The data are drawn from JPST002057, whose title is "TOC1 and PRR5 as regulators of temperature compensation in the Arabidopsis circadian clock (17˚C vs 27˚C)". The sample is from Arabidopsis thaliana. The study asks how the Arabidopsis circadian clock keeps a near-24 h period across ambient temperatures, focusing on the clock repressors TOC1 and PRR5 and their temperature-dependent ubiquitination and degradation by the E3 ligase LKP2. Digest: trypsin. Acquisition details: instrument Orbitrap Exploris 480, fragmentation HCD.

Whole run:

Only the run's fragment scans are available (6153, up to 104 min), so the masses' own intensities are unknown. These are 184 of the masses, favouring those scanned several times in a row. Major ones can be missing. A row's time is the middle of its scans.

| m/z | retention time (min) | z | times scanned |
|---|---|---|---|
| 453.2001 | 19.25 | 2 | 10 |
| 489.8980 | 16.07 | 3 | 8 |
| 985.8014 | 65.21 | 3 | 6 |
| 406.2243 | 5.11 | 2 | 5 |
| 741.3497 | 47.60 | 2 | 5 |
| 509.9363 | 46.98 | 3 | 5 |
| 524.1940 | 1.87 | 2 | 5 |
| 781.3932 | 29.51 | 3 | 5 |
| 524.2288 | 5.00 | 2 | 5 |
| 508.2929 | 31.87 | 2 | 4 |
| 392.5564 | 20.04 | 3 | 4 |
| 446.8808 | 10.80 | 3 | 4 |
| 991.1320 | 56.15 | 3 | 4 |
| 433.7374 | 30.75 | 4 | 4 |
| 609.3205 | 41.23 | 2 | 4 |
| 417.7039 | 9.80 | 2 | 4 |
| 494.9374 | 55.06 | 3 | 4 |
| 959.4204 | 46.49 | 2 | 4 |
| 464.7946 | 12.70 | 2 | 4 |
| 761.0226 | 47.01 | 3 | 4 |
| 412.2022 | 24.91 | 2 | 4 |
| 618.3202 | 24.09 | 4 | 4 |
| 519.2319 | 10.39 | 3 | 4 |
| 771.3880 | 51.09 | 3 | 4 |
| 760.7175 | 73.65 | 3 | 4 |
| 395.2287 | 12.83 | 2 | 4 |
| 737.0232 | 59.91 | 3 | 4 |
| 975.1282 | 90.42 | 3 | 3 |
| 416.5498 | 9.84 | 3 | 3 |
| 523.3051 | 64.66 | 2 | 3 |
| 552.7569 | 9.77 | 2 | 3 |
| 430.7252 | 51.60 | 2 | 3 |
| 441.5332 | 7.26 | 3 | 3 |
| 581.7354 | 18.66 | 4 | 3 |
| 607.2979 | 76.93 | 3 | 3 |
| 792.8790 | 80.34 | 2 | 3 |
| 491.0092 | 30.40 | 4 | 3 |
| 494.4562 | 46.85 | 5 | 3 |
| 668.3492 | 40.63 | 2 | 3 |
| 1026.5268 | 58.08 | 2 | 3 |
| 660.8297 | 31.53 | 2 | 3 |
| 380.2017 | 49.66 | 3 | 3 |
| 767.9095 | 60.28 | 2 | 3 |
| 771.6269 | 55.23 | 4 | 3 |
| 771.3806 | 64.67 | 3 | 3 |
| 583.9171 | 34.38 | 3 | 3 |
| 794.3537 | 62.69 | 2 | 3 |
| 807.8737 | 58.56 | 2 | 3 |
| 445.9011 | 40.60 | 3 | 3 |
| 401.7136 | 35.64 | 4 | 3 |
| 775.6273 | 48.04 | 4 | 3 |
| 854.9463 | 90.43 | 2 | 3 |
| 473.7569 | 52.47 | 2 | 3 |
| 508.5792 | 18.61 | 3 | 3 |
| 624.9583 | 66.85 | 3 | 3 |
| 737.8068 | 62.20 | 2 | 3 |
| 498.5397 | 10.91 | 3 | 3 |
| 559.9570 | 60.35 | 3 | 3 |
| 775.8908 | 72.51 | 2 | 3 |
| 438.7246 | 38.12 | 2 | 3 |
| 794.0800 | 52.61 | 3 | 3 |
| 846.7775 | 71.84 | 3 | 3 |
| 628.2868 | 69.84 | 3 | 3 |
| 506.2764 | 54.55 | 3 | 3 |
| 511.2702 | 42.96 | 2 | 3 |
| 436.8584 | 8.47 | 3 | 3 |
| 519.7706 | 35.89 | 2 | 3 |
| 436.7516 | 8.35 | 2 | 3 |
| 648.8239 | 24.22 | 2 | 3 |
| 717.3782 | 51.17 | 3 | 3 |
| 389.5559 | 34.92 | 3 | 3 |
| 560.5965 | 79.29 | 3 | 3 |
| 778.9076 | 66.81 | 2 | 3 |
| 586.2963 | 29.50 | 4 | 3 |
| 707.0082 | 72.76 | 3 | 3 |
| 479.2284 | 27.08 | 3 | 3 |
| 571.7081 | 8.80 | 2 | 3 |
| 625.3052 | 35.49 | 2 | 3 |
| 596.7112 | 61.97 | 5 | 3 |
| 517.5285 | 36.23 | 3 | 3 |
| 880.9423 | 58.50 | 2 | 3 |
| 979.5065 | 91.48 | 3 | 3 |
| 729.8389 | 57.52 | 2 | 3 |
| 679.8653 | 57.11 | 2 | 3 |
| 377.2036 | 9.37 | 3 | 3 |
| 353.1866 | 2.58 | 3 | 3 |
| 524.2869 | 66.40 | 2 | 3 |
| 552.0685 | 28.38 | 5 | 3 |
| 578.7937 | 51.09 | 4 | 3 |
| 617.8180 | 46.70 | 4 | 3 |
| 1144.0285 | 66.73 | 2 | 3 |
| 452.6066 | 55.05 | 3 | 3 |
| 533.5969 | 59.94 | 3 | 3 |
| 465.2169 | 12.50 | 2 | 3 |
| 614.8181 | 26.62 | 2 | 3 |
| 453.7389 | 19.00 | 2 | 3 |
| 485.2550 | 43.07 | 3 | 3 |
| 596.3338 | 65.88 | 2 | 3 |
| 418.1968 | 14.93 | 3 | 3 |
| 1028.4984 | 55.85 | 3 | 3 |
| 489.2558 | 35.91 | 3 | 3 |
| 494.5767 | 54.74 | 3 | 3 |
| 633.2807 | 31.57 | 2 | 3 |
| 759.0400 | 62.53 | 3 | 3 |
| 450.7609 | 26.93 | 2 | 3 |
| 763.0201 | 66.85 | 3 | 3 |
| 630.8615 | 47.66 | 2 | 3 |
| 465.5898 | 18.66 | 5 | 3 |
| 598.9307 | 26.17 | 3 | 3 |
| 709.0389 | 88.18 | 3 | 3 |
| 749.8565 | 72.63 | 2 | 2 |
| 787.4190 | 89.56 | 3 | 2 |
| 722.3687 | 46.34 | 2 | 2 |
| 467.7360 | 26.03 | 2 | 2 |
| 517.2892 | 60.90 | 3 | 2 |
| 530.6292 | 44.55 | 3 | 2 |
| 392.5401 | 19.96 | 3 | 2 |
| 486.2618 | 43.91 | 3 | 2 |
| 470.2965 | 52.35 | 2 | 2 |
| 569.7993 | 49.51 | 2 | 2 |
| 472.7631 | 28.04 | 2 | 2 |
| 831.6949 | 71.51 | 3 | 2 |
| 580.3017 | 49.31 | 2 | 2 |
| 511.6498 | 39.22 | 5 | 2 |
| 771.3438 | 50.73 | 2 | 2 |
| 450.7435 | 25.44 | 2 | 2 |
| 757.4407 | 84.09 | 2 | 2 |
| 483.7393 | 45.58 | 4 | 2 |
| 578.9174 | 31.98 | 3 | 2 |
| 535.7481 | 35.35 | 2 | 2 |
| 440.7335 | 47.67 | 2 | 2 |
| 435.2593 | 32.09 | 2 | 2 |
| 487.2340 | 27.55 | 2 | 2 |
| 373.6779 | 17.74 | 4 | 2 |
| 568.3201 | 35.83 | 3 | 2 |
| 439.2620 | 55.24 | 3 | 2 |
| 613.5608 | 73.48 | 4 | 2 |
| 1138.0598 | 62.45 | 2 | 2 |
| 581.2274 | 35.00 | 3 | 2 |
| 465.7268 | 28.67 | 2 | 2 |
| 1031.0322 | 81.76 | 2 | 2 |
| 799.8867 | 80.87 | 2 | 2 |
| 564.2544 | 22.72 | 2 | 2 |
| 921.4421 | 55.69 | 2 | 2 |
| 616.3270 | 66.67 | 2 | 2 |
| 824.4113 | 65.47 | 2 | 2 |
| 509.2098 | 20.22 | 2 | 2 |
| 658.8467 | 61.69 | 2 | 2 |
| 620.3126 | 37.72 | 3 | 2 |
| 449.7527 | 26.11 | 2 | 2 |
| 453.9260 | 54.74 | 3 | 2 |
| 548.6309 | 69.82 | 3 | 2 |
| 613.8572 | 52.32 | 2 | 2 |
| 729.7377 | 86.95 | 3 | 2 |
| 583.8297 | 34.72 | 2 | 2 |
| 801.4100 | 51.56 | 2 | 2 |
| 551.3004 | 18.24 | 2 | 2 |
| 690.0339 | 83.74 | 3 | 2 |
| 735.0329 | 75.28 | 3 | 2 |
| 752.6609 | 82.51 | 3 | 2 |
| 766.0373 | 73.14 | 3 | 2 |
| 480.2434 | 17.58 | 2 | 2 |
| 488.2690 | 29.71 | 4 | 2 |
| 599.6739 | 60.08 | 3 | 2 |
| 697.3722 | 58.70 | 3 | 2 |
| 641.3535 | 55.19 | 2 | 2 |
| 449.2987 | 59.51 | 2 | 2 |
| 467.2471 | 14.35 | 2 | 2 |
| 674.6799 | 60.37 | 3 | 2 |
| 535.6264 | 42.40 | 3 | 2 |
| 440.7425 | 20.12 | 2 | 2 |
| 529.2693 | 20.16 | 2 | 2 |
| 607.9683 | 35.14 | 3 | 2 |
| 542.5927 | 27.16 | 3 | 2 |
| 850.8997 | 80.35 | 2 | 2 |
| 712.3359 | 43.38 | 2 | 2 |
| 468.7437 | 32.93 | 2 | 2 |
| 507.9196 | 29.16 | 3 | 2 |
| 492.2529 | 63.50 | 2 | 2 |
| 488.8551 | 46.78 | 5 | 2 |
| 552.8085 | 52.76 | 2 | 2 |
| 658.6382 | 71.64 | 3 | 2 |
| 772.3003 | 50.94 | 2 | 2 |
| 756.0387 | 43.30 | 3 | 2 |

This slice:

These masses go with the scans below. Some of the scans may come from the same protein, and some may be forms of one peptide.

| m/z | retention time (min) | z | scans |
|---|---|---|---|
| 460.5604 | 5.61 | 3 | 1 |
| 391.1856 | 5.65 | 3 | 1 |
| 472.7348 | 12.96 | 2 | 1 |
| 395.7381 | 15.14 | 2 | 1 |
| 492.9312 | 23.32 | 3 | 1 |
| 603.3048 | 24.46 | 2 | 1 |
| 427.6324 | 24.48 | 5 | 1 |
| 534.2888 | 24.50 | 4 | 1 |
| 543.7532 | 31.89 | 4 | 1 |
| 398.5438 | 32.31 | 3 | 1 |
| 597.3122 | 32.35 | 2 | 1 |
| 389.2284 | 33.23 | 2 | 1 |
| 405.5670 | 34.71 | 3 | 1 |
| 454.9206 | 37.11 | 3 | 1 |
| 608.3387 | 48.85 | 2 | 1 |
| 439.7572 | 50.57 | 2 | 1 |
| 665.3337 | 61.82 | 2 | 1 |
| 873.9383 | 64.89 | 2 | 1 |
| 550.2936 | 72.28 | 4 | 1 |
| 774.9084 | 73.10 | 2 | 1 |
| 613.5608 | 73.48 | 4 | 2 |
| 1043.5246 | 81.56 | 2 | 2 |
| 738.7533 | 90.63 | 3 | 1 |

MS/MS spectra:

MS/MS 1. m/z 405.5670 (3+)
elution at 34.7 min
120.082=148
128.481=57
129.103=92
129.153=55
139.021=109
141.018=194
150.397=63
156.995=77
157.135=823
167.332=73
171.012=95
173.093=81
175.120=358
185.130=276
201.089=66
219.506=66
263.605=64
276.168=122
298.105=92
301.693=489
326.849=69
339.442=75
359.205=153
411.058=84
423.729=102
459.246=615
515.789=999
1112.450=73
Identified fragments: a2 (157.135); internal AE-CO (173.093); y1 (175.120); b2 (185.130); internal AE (201.089); y5²⁺ (301.693); y6²⁺ (359.205); y7²⁺ (423.729); y8²⁺ (459.246); y9²⁺ (515.789)
Ranking: {"ALLAEDASLRR": "99%"}
From: Succinate dehydrogenase subunit 7A, mitochondrial (SDH7A, Q9C5E8)

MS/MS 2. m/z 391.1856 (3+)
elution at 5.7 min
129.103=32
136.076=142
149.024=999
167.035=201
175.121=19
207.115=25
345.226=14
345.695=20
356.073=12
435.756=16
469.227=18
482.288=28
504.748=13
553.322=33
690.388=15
Identified fragments: immonium Y (136.076); y1 (175.121); a2 (207.115); y3 (345.226); y6²⁺ (345.695); y8²⁺ (469.227); y4 (482.288); y9²⁺ (504.748); y5 (553.322); y6 (690.388)
Ranking: {"YASC[Carbamidomethyl]HAHLGR": "99%"}
From: non-specific serine/threonine protein kinase (AT9943_LOCUS10040, A0A7G2EM74)

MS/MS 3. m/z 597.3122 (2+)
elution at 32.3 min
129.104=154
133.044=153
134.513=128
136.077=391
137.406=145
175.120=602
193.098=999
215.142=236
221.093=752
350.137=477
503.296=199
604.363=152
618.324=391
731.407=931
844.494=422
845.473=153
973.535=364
Identified fragments: immonium Y (136.077); y1 (175.120); a2 (193.098); b2 (221.093); b3 (350.137); y4 (503.296); y5 (618.324); y6 (731.407); y7 (844.494); y8 (973.535)
Ranking: {"GYEIIDEAKR": "99%"}
From: Peroxidase 44 (PER44, Q93V93)

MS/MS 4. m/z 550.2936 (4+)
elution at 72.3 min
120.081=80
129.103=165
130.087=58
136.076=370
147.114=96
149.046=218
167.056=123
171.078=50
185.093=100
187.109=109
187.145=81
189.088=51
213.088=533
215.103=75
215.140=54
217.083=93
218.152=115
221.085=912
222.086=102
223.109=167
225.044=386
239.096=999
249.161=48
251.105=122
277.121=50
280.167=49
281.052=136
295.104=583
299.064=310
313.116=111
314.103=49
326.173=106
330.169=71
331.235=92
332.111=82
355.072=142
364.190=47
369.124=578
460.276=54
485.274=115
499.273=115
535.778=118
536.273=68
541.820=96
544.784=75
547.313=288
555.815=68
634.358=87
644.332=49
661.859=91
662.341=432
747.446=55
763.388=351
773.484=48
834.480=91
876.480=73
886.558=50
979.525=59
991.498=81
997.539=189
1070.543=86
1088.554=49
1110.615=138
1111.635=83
Identified fragments: immonium F (120.081); b2²⁺ (129.103); y1-NH3 (130.087); immonium Y (136.076); y1 (147.114); y2 (218.152); internal DSE-H2O (314.103); internal LPD (326.173); internal DLT (330.169); y3 (331.235); internal DSE (332.111); internal LSY (364.190); y4 (460.276); b8²⁺ (499.273); y10-H2O²⁺ (535.778); y10-NH3²⁺ (536.273); y10²⁺ (544.784); y5 (547.313); b9²⁺ (555.815); b5 (634.358); y6-H2O (644.332); b11²⁺ (661.859); y6 (662.341); b6 (747.446); y7 (763.388); b7 (834.480); y8 (876.480); b8-H2O (979.525); y9 (991.498); b8 (997.539); y10-H2O (1070.543); y10 (1088.554); b9 (1110.615)
Ranking: {"KKFETLSYLPDLTDSELAK": "99%"}
From: Ribulose bisphosphate carboxylase small subunit 1A, chloroplastic (RBCS-1A, P10795)

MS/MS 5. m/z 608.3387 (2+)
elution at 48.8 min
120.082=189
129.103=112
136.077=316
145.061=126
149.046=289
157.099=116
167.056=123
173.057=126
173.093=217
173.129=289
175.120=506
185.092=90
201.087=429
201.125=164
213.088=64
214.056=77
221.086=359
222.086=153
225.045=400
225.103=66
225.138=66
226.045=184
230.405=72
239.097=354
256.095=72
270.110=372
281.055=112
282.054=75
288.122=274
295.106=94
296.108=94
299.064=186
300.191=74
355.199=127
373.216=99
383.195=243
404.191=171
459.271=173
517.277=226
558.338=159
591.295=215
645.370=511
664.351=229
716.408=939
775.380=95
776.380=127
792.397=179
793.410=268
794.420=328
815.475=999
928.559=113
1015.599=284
Identified fragments: a2 (173.093); internal SI-CO (173.129); y1 (175.120); b2 (201.087); internal SI (201.125); b3-H2O (270.110); b3 (288.122); internal SIV (300.191); b4-H2O (383.195); y4 (459.271); y5 (558.338); y6 (645.370); y7 (716.408); y8 (815.475); y9 (928.559); y10 (1015.599)
Ranking: {"AESIVASVVANR": "99%"}
From: Peroxidase 44 (PER44, Q93V93)

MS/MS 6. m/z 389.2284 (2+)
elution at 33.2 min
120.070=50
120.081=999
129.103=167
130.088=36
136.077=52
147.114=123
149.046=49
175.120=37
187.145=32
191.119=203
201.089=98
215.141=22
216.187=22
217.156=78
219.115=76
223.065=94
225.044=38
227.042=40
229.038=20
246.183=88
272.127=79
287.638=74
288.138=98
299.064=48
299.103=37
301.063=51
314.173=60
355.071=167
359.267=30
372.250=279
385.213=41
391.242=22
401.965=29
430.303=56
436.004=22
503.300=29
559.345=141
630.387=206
Identified fragments: immonium F (120.081); y1-H2O (129.103); y1-NH3 (130.088); y1 (147.114); a2 (191.119); internal AE (201.089); b2 (219.115); y2 (246.183); internal AEA (272.127); internal EAL (314.173); y3 (359.267); internal AEAL (385.213); y4 (430.303); y5 (559.345); y6 (630.387)
Ranking: {"FAEALVK": "99%"}
From: Peroxidase 44 (PER44, Q93V93)

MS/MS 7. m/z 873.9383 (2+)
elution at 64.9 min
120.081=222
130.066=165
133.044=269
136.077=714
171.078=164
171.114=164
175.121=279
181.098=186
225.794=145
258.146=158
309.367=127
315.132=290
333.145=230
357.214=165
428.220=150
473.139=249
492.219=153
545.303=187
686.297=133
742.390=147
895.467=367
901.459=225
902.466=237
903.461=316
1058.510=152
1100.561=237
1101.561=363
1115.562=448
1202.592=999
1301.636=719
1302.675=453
Identified fragments: immonium F (120.081); immonium Y (136.077); b2-H2O (171.078); internal GI (171.114); y1 (175.121); internal SGI (258.146); b4-H2O (315.132); b4 (333.145); internal SGIV (357.214); b5-H2O (428.220); b6 (545.303); y8 (895.467); y9 (1058.510); y10 (1115.562); y11 (1202.592); y12 (1301.636)
Ranking: {"STSGIVSGYASSNTLFR": "90%"}
From: Peroxidase 44 (PER44, Q93V93)

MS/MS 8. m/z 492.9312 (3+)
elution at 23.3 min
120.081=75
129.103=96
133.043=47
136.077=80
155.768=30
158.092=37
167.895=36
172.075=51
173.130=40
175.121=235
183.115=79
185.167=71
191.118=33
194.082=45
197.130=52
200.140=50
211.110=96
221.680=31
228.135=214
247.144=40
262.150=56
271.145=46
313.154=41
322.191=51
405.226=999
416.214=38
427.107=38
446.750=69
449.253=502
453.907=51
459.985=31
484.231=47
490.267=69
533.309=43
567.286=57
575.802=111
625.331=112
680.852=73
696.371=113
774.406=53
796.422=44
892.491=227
Identified fragments: immonium Y (136.077); y1-NH3 (158.092); y1 (175.121); a2 (200.140); b2-NH3 (211.110); b2 (228.135); y7²⁺ (446.750); y8²⁺ (490.267); y4 (533.309); b6-H2O (567.286); y10²⁺ (575.802); y11²⁺ (625.331); y12-NH3²⁺ (680.852); y5 (696.371); y7 (892.491)
Ranking: {"VQVGNSPVYKTER": "99%"}
From: non-specific serine/threonine protein kinase (AT9943_LOCUS10040, A0A7G2EM74)

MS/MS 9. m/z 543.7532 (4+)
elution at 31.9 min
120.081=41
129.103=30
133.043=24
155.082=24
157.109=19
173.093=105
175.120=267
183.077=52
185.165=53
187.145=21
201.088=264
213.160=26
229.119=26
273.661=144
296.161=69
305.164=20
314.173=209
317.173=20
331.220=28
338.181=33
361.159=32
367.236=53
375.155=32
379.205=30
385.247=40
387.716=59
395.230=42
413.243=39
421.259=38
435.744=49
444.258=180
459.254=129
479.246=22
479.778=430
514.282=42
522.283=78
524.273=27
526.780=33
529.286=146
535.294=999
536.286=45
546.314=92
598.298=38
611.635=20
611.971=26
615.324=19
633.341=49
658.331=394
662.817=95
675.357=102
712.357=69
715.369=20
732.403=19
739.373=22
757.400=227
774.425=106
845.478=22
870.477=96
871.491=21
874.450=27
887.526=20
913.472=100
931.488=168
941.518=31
Identified fragments: immonium F (120.081); y1-H2O (157.109); y1 (175.120); y2-NH3 (305.164); y5²⁺ (317.173); b7²⁺ (375.155); y3 (421.259); y7²⁺ (459.254); y4 (536.286); y9²⁺ (598.298); y15³⁺ (611.635); y15³⁺+i (611.971); y5-H2O (615.324); y5 (633.341); y10²⁺ (662.817); y11²⁺ (712.357)
Ranking: {"DSHSGQHVEYDQRPDVFR": "99%"}
From: non-specific serine/threonine protein kinase (AT9943_LOCUS10040, A0A7G2EM74)

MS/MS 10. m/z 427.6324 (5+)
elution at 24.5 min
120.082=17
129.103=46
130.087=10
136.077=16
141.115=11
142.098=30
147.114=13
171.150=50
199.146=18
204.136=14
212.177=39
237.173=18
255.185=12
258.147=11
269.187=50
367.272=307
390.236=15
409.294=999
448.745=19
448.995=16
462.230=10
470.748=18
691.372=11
Identified fragments: y1-H2O (129.103); y1-NH3 (130.087); y1 (147.114); a2 (171.150); b2 (199.146); y2-H2O (258.147); y8-NH3²⁺ (462.230); y8²⁺ (470.748)
Ranking: {"VVSGPGEKPMIVVNHKGEEK": "60%"}
From: Heat shock 70 kDa protein 4 (HSP70-4, Q9LHA8), if the peptide is right

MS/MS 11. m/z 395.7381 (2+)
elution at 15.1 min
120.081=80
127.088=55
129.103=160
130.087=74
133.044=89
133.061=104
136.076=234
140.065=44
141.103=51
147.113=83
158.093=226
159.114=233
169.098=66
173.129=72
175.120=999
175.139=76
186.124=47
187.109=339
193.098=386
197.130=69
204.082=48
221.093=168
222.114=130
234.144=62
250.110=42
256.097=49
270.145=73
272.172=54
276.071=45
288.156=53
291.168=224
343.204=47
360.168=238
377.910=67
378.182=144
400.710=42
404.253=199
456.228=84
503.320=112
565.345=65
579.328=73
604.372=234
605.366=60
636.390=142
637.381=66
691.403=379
Identified fragments: y1-H2O (129.103); y1-NH3 (130.087); y1 (147.113); a2 (159.114); b2-H2O (169.098); b2 (187.109); y2 (234.144); b3-H2O (270.145); b3 (288.156); y3 (291.168); y4 (404.253); y5 (503.320); y6 (604.372); y7 (691.403)
Ranking: {"VSTVLGSK": "99%"}
From: Dolichyl-diphosphooligosaccharide--protein glycosyltransferase subunit 2 (RPN2, Q93Z16)

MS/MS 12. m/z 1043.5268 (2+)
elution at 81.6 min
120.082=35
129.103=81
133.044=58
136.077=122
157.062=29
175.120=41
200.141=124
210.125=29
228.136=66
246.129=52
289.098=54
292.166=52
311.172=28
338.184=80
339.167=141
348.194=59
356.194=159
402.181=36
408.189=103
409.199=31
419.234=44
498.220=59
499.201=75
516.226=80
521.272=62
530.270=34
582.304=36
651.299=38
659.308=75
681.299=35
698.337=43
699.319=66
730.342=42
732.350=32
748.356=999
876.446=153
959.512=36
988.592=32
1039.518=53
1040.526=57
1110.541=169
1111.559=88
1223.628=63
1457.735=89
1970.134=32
Identified fragments: immonium F (120.082); immonium C(cam) (133.044); immonium Y (136.077); a2 (200.141); b2-H2O (210.125); b2 (228.136); internal QC[Carbamidomethyl] (289.098); internal YK (292.166); b3-H2O (338.184); b3-NH3 (339.167); internal ISF (348.194); b3 (356.194); internal QC[Carbamidomethyl]I (402.181); internal SFIA (419.234); b4-H2O (498.220); b4-NH3 (499.201); b4 (516.226); y6 (651.299); internal PPSFTE (659.308); b6-H2O (698.337); b6-NH3 (699.319); y7-H2O (730.342); y7 (748.356); y8 (876.446); y9 (1039.518); y9+i (1040.526); y10 (1110.541); y11 (1223.628); y13 (1457.735)
Ranking: {"QVQC[Carbamidomethyl]ISFIAYKPPSFTEA": "90%"}
From: Ribulose bisphosphate carboxylase small subunit 2B, chloroplastic (RBCS-2B, P10797) (or a close relative)

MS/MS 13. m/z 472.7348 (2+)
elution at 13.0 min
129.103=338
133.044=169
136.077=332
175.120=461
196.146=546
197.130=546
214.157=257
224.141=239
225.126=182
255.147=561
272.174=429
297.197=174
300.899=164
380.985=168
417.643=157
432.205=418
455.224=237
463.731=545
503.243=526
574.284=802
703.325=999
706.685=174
Identified fragments: immonium C(cam) (133.044); y1 (175.120); a2 (214.157); b2-H2O (224.141); b2-NH3 (225.126); y2-NH3 (255.147); y2 (272.174); y3 (432.205); parent-H2O²⁺ (463.731); y4 (503.243); y5 (574.284); y6 (703.325)
Ranking: {"QLEAAC[Carbamidomethyl]PR": "99%"}
From: Peroxidase 44 (PER44, Q93V93)

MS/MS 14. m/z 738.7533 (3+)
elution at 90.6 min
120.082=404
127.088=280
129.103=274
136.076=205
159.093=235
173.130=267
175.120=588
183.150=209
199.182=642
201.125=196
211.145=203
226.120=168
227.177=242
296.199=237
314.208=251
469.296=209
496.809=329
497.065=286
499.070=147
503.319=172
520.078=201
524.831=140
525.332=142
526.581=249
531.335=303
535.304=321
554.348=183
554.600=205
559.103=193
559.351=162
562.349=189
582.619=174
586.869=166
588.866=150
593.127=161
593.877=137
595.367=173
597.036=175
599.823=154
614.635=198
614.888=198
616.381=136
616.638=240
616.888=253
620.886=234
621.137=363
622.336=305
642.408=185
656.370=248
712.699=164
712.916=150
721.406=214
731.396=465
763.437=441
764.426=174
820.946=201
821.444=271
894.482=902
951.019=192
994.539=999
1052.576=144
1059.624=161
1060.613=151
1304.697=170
Identified fragments: immonium F (120.082); y1 (175.120); a2 (199.182); b2 (227.177); b3-H2O (296.199); b3 (314.208); y9²⁺ (535.304); y10²⁺ (599.823); y11²⁺ (656.370); y12²⁺ (712.916); y13²⁺ (763.437); y14²⁺ (820.946); y14²⁺+i (821.444); y15²⁺ (894.482); y16²⁺ (951.019); y17²⁺ (994.539); y9-NH3 (1052.576)
Ranking: {"LISIFDTLIEPC[Carbamidomethyl]AISRPIR": "90%"}
From: non-specific serine/threonine protein kinase (AT9943_LOCUS10040, A0A7G2EM74)

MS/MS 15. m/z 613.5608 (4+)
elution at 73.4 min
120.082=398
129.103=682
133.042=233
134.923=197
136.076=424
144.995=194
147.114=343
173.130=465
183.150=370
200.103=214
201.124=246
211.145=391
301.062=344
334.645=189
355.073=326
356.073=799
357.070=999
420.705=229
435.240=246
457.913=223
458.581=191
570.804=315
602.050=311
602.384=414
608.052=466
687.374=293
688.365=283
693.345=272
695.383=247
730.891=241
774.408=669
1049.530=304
Identified fragments: immonium F (120.082); y1-H2O (129.103); immonium C(cam) (133.042); y1 (147.114); a2 (183.150); b2 (211.145); y3 (435.240); y11²⁺ (695.383); y12²⁺ (730.891); y13²⁺ (774.408); y8 (1049.530)
Ranking: {"LPLFGC[Carbamidomethyl]TDSAQVLKEVEEC[Carbamidomethyl]KK": "90%"}
From: Ribulose bisphosphate carboxylase small subunit 1A, chloroplastic (RBCS-1A, P10795) (or a close relative)

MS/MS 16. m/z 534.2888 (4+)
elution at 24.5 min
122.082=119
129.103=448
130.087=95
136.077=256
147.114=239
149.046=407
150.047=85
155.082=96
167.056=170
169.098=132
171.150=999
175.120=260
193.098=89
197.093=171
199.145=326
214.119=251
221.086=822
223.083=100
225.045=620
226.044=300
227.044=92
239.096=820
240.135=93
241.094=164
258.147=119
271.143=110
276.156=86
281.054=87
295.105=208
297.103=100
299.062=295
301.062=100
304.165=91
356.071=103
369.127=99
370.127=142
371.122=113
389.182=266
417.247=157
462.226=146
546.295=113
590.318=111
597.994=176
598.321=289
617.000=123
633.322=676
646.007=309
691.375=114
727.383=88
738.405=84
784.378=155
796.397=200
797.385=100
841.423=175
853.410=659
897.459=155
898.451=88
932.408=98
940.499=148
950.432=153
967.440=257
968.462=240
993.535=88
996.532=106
Identified fragments: y1-H2O (129.103); y1-NH3 (130.087); y1 (147.114); a2 (171.150); b2 (199.145); y2-H2O (258.147); y2 (276.156); y4 (462.226); y5 (590.318); y16³⁺ (597.994); y17³⁺ (617.000); y18³⁺ (646.007); y6 (727.383); y7 (841.423); y8 (940.499)
Ranking: {"VVSGPGEKPMIVVNHKGEEK": "99%"}
From: Heat shock 70 kDa protein 4 (HSP70-4, Q9LHA8)
Likely co-fragmented peptide: VNGYSEIER [z=2] - y1 (175.120); b2 (214.119); b3 (271.143); y2 (304.165); y3 (417.247); y4 (546.295); y5 (633.322); y7 (853.410)

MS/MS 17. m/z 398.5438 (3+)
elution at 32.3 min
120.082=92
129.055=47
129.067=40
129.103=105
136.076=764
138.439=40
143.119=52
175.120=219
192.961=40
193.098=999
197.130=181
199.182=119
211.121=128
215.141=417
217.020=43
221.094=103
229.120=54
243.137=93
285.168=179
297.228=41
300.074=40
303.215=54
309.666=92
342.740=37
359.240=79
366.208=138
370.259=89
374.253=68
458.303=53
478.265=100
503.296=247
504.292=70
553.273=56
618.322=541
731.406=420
Same neutral mass as scan 3, in a different charge state and at about the same time. Shared peaks include that scan's b2, y1, y4, y5 and y6.
Identified fragments: immonium Y (136.076); y1 (175.120); a2 (193.098); internal EI-CO (215.141); b2 (221.094); internal ID (229.120); internal EI (243.137); y2 (303.215); y5²⁺ (309.666); y6²⁺ (366.208); y3 (374.253); y8-H2O²⁺ (478.265); y4 (503.296); y5 (618.322); y6 (731.406)
Ranking: {"GYEIIDEAKR": "99%"}
From: Peroxidase 44 (PER44, Q93V93)

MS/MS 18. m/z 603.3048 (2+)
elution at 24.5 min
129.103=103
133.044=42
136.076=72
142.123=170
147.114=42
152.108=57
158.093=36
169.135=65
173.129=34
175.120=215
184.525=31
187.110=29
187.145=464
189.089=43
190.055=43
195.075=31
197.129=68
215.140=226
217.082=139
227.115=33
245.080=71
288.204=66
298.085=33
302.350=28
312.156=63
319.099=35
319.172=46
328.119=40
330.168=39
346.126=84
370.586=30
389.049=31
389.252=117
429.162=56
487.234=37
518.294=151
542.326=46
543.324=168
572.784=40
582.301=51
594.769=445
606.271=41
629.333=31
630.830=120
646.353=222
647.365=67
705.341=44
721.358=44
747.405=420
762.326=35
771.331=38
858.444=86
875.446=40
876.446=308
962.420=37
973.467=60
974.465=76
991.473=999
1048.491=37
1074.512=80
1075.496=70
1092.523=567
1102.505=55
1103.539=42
Identified fragments: y1-NH3 (158.093); y1 (175.120); a2 (187.145); internal TD-CO (189.089); b2-H2O (197.129); b2 (215.140); internal TD (217.082); internal DE (245.080); y2 (288.204); b3-H2O (312.156); b3 (330.168); internal TDE (346.126); y3 (389.252); y8-H2O²⁺ (487.234); y4 (518.294); y5-NH3 (629.333); y5 (646.353); y6 (747.405); y7 (876.446); y8-H2O (973.467); y8 (991.473); y9-H2O (1074.512); y9-NH3 (1075.496); y9 (1092.523)
Ranking: {"ITDETQETLR": "85%", "LTDETQETLR": "15%"}
The sequence fits with Ile and with Leu.
From: non-specific serine/threonine protein kinase (AT9943_LOCUS10040, A0A7G2EM74)

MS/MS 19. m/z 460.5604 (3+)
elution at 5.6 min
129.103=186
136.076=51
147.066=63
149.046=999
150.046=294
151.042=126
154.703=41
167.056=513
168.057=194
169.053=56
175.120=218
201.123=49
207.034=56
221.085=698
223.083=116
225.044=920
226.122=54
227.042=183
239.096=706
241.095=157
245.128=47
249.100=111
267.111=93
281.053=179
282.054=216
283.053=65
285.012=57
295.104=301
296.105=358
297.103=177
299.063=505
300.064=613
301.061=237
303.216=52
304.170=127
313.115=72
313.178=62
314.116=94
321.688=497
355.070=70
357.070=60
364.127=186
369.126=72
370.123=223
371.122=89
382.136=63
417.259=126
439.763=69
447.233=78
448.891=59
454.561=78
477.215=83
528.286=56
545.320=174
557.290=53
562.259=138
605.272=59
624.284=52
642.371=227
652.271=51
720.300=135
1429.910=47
Identified fragments: y1 (175.120); b2-H2O (249.100); b2 (267.111); y2 (303.216); y5-NH3²⁺ (313.178); y5²⁺ (321.688); b3-H2O (364.127); b3 (382.136); y3 (417.259); parent-H2O³⁺ (454.561); b4-H2O (477.215); y4-NH3 (528.286); y4 (545.320); y9²⁺ (557.290); b5-H2O (605.272); y5 (642.371); b6-H2O (720.300)
Ranking: {"EHDLQDPQNKR": "99%"}
From: hypothetical protein (At4g34290, A0A178UX40)

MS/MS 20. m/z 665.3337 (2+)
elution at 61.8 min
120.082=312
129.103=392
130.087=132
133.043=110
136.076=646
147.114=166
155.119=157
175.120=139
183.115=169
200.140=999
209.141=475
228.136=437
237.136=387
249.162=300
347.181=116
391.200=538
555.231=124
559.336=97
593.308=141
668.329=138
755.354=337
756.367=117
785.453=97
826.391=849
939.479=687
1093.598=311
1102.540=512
Identified fragments: immonium C(cam) (133.043); immonium Y (136.076); y1 (175.120); a2 (200.140); b2 (228.136); b3 (391.200); y4 (555.231); y5 (668.329); y6 (755.354); y7 (826.391); y8 (939.479); y9 (1102.540)
Ranking: {"NLYIASIC[Carbamidomethyl]YGR": "99%"}
From: non-specific serine/threonine protein kinase (AT9943_LOCUS10040, A0A7G2EM74)

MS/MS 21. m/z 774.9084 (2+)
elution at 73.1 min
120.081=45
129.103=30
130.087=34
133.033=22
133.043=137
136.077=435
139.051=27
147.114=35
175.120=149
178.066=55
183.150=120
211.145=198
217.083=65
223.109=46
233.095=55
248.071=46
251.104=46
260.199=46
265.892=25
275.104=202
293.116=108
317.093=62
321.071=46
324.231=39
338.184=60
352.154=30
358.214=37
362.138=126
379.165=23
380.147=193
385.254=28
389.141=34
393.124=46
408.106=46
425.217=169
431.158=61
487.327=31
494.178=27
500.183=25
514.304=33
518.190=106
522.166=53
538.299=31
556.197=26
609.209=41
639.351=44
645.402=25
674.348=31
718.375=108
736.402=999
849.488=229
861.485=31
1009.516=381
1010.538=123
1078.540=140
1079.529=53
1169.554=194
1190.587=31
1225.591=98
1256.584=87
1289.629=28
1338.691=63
Identified fragments: immonium F (120.081); y1-H2O (129.103); y1-NH3 (130.087); immonium C(cam) (133.043); y1 (147.114); a2 (183.150); b2 (211.145); y2 (260.199); b3 (324.231); y4 (487.327); y6 (645.402); y13²⁺ (718.375); y8 (861.485); y10 (1078.540); y11 (1225.591); b12 (1289.629); y12 (1338.691)
Ranking: {"LPLFGC[Carbamidomethyl]TDSAQVLK": "99%"}
From: Ribulose bisphosphate carboxylase small subunit 1A, chloroplastic (RBCS-1A, P10795) (or a close relative)

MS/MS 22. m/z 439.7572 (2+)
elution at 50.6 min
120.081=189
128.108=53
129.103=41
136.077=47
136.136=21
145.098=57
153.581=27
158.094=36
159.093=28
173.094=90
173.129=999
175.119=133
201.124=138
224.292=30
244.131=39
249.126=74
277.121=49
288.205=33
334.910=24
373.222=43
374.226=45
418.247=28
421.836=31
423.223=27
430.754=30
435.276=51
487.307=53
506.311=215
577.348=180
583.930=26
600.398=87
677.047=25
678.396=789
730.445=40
Identified fragments: immonium F (120.081); internal TA-CO (145.098); y1-NH3 (158.094); internal TA (173.094); a2 (173.129); y1 (175.119); b2 (201.124); internal TAA (244.131); y2 (288.205); y3-NH3 (418.247); parent-H2O²⁺ (430.754); y3 (435.276); y4 (506.311); y5 (577.348); y6 (678.396)
Ranking: {"SITAAFLR": "99%"}
From: Peroxidase 44 (PER44, Q93V93)

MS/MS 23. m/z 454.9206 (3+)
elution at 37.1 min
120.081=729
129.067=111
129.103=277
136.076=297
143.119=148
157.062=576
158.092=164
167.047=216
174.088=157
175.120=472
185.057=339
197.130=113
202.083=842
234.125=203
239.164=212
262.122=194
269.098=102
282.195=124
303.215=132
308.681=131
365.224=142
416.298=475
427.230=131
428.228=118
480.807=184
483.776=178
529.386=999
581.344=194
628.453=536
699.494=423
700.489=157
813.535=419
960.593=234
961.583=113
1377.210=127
Identified fragments: immonium F (120.081); y1-NH3 (158.092); a2 (174.088); y1 (175.120); b2-NH3 (185.057); b2 (202.083); internal NF-CO (234.125); internal NF (262.122); y2 (303.215); y3 (416.298); y8²⁺ (480.807); y4 (529.386); y10²⁺ (581.344); y5 (628.453); y6 (699.494); y7 (813.535); y8 (960.593)
Ranking: {"SNSNFNAVILKR": "99%"}
From: Large ribosomal subunit protein eL18x (RPL18C, Q940B0)

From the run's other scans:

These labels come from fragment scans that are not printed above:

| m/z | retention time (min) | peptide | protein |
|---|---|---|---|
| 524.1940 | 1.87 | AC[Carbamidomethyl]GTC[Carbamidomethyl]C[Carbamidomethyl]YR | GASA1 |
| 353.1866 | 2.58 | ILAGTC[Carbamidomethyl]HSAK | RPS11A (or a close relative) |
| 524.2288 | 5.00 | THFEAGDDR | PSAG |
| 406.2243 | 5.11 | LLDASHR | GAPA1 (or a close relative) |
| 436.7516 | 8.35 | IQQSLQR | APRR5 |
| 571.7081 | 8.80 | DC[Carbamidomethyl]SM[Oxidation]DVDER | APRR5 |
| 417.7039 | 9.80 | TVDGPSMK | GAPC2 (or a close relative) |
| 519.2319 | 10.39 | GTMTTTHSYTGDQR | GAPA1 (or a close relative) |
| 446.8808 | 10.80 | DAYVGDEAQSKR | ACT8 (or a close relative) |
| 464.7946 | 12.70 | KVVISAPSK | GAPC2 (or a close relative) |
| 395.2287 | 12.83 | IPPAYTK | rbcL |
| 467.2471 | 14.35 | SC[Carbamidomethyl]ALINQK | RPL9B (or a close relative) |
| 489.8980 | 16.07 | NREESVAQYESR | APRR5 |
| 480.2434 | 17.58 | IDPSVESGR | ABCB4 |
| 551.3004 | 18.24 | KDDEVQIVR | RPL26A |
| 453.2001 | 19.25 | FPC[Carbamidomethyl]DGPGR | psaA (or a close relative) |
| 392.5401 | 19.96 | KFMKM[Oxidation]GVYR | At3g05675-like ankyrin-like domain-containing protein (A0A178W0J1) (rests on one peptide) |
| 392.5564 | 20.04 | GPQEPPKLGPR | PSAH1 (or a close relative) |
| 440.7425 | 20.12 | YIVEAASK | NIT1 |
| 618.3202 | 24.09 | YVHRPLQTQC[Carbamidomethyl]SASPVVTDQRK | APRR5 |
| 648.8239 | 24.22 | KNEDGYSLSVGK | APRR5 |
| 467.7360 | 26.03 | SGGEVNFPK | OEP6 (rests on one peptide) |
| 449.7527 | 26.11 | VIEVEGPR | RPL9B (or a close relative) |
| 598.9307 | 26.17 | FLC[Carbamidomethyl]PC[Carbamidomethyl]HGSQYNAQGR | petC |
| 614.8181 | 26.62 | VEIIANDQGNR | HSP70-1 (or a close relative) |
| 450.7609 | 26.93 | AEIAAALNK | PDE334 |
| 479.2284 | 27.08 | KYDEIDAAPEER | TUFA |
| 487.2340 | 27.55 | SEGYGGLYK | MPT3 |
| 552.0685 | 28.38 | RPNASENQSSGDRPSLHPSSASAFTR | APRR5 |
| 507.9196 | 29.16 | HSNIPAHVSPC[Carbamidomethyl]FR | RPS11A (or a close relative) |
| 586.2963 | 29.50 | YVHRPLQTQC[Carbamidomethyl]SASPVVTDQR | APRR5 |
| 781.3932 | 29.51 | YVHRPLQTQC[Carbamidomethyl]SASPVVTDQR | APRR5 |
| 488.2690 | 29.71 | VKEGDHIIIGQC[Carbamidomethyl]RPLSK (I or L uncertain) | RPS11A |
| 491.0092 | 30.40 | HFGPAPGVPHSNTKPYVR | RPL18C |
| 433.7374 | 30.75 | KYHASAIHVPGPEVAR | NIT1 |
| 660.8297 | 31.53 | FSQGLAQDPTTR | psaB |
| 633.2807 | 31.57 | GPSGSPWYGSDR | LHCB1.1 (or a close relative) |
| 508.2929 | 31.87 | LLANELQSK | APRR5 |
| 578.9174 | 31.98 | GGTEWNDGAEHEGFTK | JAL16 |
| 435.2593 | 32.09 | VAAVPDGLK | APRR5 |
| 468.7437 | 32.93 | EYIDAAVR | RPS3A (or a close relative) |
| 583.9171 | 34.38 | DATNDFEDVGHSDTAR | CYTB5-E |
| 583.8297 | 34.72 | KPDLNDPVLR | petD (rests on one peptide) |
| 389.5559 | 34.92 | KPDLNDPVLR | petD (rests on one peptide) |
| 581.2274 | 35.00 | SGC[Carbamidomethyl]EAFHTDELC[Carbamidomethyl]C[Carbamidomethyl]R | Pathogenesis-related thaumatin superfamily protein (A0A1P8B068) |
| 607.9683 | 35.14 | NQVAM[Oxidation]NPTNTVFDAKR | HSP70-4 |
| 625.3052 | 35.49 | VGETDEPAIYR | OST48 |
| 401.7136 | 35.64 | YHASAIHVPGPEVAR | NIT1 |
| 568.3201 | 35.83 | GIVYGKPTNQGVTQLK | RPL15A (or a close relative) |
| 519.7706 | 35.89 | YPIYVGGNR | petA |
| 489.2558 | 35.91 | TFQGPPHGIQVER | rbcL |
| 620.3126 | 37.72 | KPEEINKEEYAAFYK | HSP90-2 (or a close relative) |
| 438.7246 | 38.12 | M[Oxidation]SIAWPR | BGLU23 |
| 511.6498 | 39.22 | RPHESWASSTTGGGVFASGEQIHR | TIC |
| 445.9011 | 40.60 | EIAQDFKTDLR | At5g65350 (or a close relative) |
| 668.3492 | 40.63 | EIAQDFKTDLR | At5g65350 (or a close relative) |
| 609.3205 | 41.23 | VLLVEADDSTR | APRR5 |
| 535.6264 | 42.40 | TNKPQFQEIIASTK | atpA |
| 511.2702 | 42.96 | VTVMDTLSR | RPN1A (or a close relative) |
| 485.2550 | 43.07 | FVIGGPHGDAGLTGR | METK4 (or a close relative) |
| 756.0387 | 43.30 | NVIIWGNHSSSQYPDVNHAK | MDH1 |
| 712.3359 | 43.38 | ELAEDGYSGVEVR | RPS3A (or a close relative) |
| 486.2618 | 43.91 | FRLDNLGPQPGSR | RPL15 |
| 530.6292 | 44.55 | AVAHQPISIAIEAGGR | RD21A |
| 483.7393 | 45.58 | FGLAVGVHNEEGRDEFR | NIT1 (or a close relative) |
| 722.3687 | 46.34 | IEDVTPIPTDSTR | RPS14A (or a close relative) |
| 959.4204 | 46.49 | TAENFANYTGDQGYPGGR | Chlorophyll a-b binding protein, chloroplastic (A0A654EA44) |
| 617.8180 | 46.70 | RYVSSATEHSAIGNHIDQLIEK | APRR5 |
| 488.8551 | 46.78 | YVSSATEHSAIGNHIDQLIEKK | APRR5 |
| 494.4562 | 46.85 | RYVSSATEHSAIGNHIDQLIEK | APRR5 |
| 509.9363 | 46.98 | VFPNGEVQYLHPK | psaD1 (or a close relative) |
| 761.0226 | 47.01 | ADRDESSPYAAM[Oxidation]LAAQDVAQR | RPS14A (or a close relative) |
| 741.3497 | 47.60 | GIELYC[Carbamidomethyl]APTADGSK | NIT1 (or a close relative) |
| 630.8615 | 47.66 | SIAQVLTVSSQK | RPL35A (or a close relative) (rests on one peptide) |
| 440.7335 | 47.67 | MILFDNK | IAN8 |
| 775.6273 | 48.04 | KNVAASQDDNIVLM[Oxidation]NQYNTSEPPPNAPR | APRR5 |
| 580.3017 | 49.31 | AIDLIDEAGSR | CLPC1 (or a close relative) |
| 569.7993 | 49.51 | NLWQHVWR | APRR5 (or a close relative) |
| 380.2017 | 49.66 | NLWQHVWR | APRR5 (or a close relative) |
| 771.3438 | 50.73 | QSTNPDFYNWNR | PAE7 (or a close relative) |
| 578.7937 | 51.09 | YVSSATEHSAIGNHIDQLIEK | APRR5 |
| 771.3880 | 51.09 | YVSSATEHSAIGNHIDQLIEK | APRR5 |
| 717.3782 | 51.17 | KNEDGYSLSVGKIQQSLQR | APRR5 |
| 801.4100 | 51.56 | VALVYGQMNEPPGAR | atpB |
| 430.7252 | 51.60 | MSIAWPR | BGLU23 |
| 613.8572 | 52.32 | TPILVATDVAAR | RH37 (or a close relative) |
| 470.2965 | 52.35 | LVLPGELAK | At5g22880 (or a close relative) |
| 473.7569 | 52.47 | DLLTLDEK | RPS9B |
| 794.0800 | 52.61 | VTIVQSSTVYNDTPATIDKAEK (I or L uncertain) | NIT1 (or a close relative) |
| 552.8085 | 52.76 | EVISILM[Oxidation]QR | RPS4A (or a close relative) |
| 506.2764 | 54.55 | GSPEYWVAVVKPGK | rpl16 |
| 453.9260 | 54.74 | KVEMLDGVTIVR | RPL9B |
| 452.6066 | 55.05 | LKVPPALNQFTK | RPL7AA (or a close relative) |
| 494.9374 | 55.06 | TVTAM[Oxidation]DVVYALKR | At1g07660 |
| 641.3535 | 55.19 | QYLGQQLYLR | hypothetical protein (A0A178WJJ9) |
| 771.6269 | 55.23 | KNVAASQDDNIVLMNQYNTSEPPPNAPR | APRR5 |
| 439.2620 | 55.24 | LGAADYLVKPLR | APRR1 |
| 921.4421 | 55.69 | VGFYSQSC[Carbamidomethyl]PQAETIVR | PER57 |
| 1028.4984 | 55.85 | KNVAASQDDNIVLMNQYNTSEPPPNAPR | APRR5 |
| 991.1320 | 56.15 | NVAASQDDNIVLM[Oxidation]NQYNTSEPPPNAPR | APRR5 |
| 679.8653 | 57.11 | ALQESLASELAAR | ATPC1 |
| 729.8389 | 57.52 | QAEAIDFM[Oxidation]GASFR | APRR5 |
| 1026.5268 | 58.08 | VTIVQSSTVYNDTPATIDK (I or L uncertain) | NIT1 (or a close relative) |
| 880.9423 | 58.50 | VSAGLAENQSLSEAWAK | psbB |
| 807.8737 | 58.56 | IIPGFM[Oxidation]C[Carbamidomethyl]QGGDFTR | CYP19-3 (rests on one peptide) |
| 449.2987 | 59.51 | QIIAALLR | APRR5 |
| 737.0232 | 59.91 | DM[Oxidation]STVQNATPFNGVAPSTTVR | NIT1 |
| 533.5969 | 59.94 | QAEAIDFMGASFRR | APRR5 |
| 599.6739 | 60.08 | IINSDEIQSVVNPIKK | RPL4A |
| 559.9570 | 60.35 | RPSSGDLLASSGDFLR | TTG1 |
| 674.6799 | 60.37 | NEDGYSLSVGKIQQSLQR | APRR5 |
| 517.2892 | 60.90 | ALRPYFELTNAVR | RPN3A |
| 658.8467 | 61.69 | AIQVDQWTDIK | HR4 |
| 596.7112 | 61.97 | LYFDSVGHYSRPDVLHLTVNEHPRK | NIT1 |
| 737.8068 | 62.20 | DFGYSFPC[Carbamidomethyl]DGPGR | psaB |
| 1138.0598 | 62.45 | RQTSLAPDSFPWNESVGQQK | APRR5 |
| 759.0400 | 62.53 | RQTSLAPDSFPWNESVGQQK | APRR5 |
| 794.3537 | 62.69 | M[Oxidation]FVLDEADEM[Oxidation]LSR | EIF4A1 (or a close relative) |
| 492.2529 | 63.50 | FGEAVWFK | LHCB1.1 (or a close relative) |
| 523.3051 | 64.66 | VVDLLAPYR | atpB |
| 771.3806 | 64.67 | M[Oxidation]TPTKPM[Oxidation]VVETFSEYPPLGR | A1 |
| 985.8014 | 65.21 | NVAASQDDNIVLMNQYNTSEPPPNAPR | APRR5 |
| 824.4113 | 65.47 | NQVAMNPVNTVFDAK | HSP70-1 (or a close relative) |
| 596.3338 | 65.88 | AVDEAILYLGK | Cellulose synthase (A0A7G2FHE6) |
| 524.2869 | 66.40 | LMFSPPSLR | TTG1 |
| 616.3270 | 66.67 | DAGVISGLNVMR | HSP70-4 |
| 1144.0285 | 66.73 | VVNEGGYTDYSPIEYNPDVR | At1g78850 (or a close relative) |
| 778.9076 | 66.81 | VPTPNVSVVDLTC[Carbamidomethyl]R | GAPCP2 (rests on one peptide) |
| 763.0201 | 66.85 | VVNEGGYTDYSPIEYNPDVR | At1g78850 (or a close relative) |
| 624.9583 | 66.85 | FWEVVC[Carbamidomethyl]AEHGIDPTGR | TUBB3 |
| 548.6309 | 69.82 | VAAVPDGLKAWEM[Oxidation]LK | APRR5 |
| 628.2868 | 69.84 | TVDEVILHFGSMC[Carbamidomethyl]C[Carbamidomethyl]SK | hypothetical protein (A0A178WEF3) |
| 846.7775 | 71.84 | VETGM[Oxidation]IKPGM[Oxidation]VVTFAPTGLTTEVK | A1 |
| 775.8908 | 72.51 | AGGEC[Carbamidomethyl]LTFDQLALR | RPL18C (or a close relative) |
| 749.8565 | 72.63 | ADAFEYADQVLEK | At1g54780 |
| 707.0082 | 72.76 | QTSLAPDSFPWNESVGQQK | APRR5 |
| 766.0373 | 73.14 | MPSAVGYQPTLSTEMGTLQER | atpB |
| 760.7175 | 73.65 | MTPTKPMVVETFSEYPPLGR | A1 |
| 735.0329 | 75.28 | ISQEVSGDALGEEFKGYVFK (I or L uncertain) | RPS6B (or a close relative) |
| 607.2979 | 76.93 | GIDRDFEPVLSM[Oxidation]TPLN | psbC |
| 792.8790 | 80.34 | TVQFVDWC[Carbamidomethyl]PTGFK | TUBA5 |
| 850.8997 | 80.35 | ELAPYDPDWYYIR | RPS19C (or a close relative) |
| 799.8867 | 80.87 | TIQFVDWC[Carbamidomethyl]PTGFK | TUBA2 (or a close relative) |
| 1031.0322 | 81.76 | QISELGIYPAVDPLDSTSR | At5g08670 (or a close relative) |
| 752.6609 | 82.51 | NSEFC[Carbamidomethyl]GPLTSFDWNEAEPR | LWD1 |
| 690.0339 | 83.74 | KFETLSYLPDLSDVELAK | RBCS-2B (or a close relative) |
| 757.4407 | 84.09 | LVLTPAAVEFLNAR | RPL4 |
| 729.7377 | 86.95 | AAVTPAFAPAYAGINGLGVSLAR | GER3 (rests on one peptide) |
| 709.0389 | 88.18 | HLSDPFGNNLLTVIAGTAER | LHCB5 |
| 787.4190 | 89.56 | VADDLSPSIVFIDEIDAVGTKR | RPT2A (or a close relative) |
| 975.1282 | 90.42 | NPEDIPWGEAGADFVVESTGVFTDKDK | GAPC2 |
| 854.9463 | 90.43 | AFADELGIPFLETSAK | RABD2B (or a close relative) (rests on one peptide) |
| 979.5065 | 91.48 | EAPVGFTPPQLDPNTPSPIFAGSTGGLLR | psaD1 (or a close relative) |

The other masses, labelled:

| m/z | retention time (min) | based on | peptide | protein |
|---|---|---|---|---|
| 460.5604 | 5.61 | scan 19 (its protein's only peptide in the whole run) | EHDLQDPQNKR | hypothetical protein (A0A178UX40) (rests on one peptide) |
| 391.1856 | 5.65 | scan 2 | YASC[Carbamidomethyl]HAHLGR | non-specific serine/threonine protein kinase (A0A7G2EM74) |
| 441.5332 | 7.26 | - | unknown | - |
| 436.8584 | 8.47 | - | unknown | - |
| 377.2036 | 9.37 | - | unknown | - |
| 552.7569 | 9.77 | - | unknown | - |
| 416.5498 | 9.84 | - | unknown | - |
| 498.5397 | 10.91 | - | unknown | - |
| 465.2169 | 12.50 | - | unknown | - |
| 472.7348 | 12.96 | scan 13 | QLEAAC[Carbamidomethyl]PR | PER44 |
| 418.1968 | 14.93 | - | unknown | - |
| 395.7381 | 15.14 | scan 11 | VSTVLGSK | RPN2 |
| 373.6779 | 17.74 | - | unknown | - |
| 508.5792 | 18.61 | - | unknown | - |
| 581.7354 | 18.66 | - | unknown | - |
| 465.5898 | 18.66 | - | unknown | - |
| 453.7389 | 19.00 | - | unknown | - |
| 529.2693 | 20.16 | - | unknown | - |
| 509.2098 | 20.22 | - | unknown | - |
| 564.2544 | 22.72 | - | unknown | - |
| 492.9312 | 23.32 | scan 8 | VQVGNSPVYKTER | non-specific serine/threonine protein kinase (A0A7G2EM74) |
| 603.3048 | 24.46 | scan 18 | ITDETQETLR | non-specific serine/threonine protein kinase (A0A7G2EM74) |
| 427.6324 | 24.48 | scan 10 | VVSGPGEKPMIVVNHKGEEK (uncertain) | HSP70-4, if the peptide is right |
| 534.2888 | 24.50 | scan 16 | VVSGPGEKPMIVVNHKGEEK | HSP70-4 |
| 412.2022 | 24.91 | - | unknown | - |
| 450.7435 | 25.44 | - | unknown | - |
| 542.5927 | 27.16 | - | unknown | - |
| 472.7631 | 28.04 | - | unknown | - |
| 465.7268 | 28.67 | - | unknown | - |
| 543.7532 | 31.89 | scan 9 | DSHSGQHVEYDQRPDVFR | non-specific serine/threonine protein kinase (A0A7G2EM74) |
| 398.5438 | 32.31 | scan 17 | GYEIIDEAKR | PER44 |
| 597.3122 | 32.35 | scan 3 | GYEIIDEAKR | PER44 |
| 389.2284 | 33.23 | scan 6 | FAEALVK | PER44 |
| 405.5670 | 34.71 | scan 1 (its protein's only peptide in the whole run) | ALLAEDASLRR | SDH7A (rests on one peptide) |
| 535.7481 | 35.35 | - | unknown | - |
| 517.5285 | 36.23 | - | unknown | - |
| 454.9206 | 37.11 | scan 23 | SNSNFNAVILKR | RPL18C |
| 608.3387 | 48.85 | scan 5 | AESIVASVVANR | PER44 |
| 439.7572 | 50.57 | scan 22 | SITAAFLR | PER44 |
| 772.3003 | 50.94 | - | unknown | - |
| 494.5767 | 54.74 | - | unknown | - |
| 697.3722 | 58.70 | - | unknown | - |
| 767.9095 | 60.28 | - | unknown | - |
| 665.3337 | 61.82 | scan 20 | NLYIASIC[Carbamidomethyl]YGR | non-specific serine/threonine protein kinase (A0A7G2EM74) |
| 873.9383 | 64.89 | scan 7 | STSGIVSGYASSNTLFR | PER44 |
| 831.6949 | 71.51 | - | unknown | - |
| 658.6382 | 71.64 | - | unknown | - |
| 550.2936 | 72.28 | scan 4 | KKFETLSYLPDLTDSELAK | RBCS-1A |
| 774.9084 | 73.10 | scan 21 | LPLFGC[Carbamidomethyl]TDSAQVLK | RBCS-1A (or a close relative) |
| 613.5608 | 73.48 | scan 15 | LPLFGC[Carbamidomethyl]TDSAQVLKEVEEC[Carbamidomethyl]KK | RBCS-1A (or a close relative) |
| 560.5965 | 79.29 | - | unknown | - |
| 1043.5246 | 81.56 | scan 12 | QVQC[Carbamidomethyl]ISFIAYKPPSFTEA | RBCS-2B (or a close relative) |
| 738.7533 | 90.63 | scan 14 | LISIFDTLIEPC[Carbamidomethyl]AISRPIR | non-specific serine/threonine protein kinase (A0A7G2EM74) |

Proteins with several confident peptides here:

- Scans 2, 8, 9, 14, 18 and 20: 6 peptides of non-specific serine/threonine protein kinase (AT9943_LOCUS10040, A0A7G2EM74). These scans cover residues 132-144, 301-318, 323-332, 418-436, 671-680 and 696-706 of its 709 residues.
- Scans 3, 5, 6, 7, 13, 17 and 22: 6 peptides of Peroxidase 44 (PER44, Q93V93). These scans cover residues 34-45, 51-58, 95-112, 262-278 and 281-287 of its 310 residues.
- Scans 4, 15 and 21: 3 peptides of Ribulose bisphosphate carboxylase small subunit 1A, chloroplastic (RBCS-1A, P10795). These scans cover residues 65-83 and 127-147 of its 180 residues. 2 of the peptides could also come from a close relative.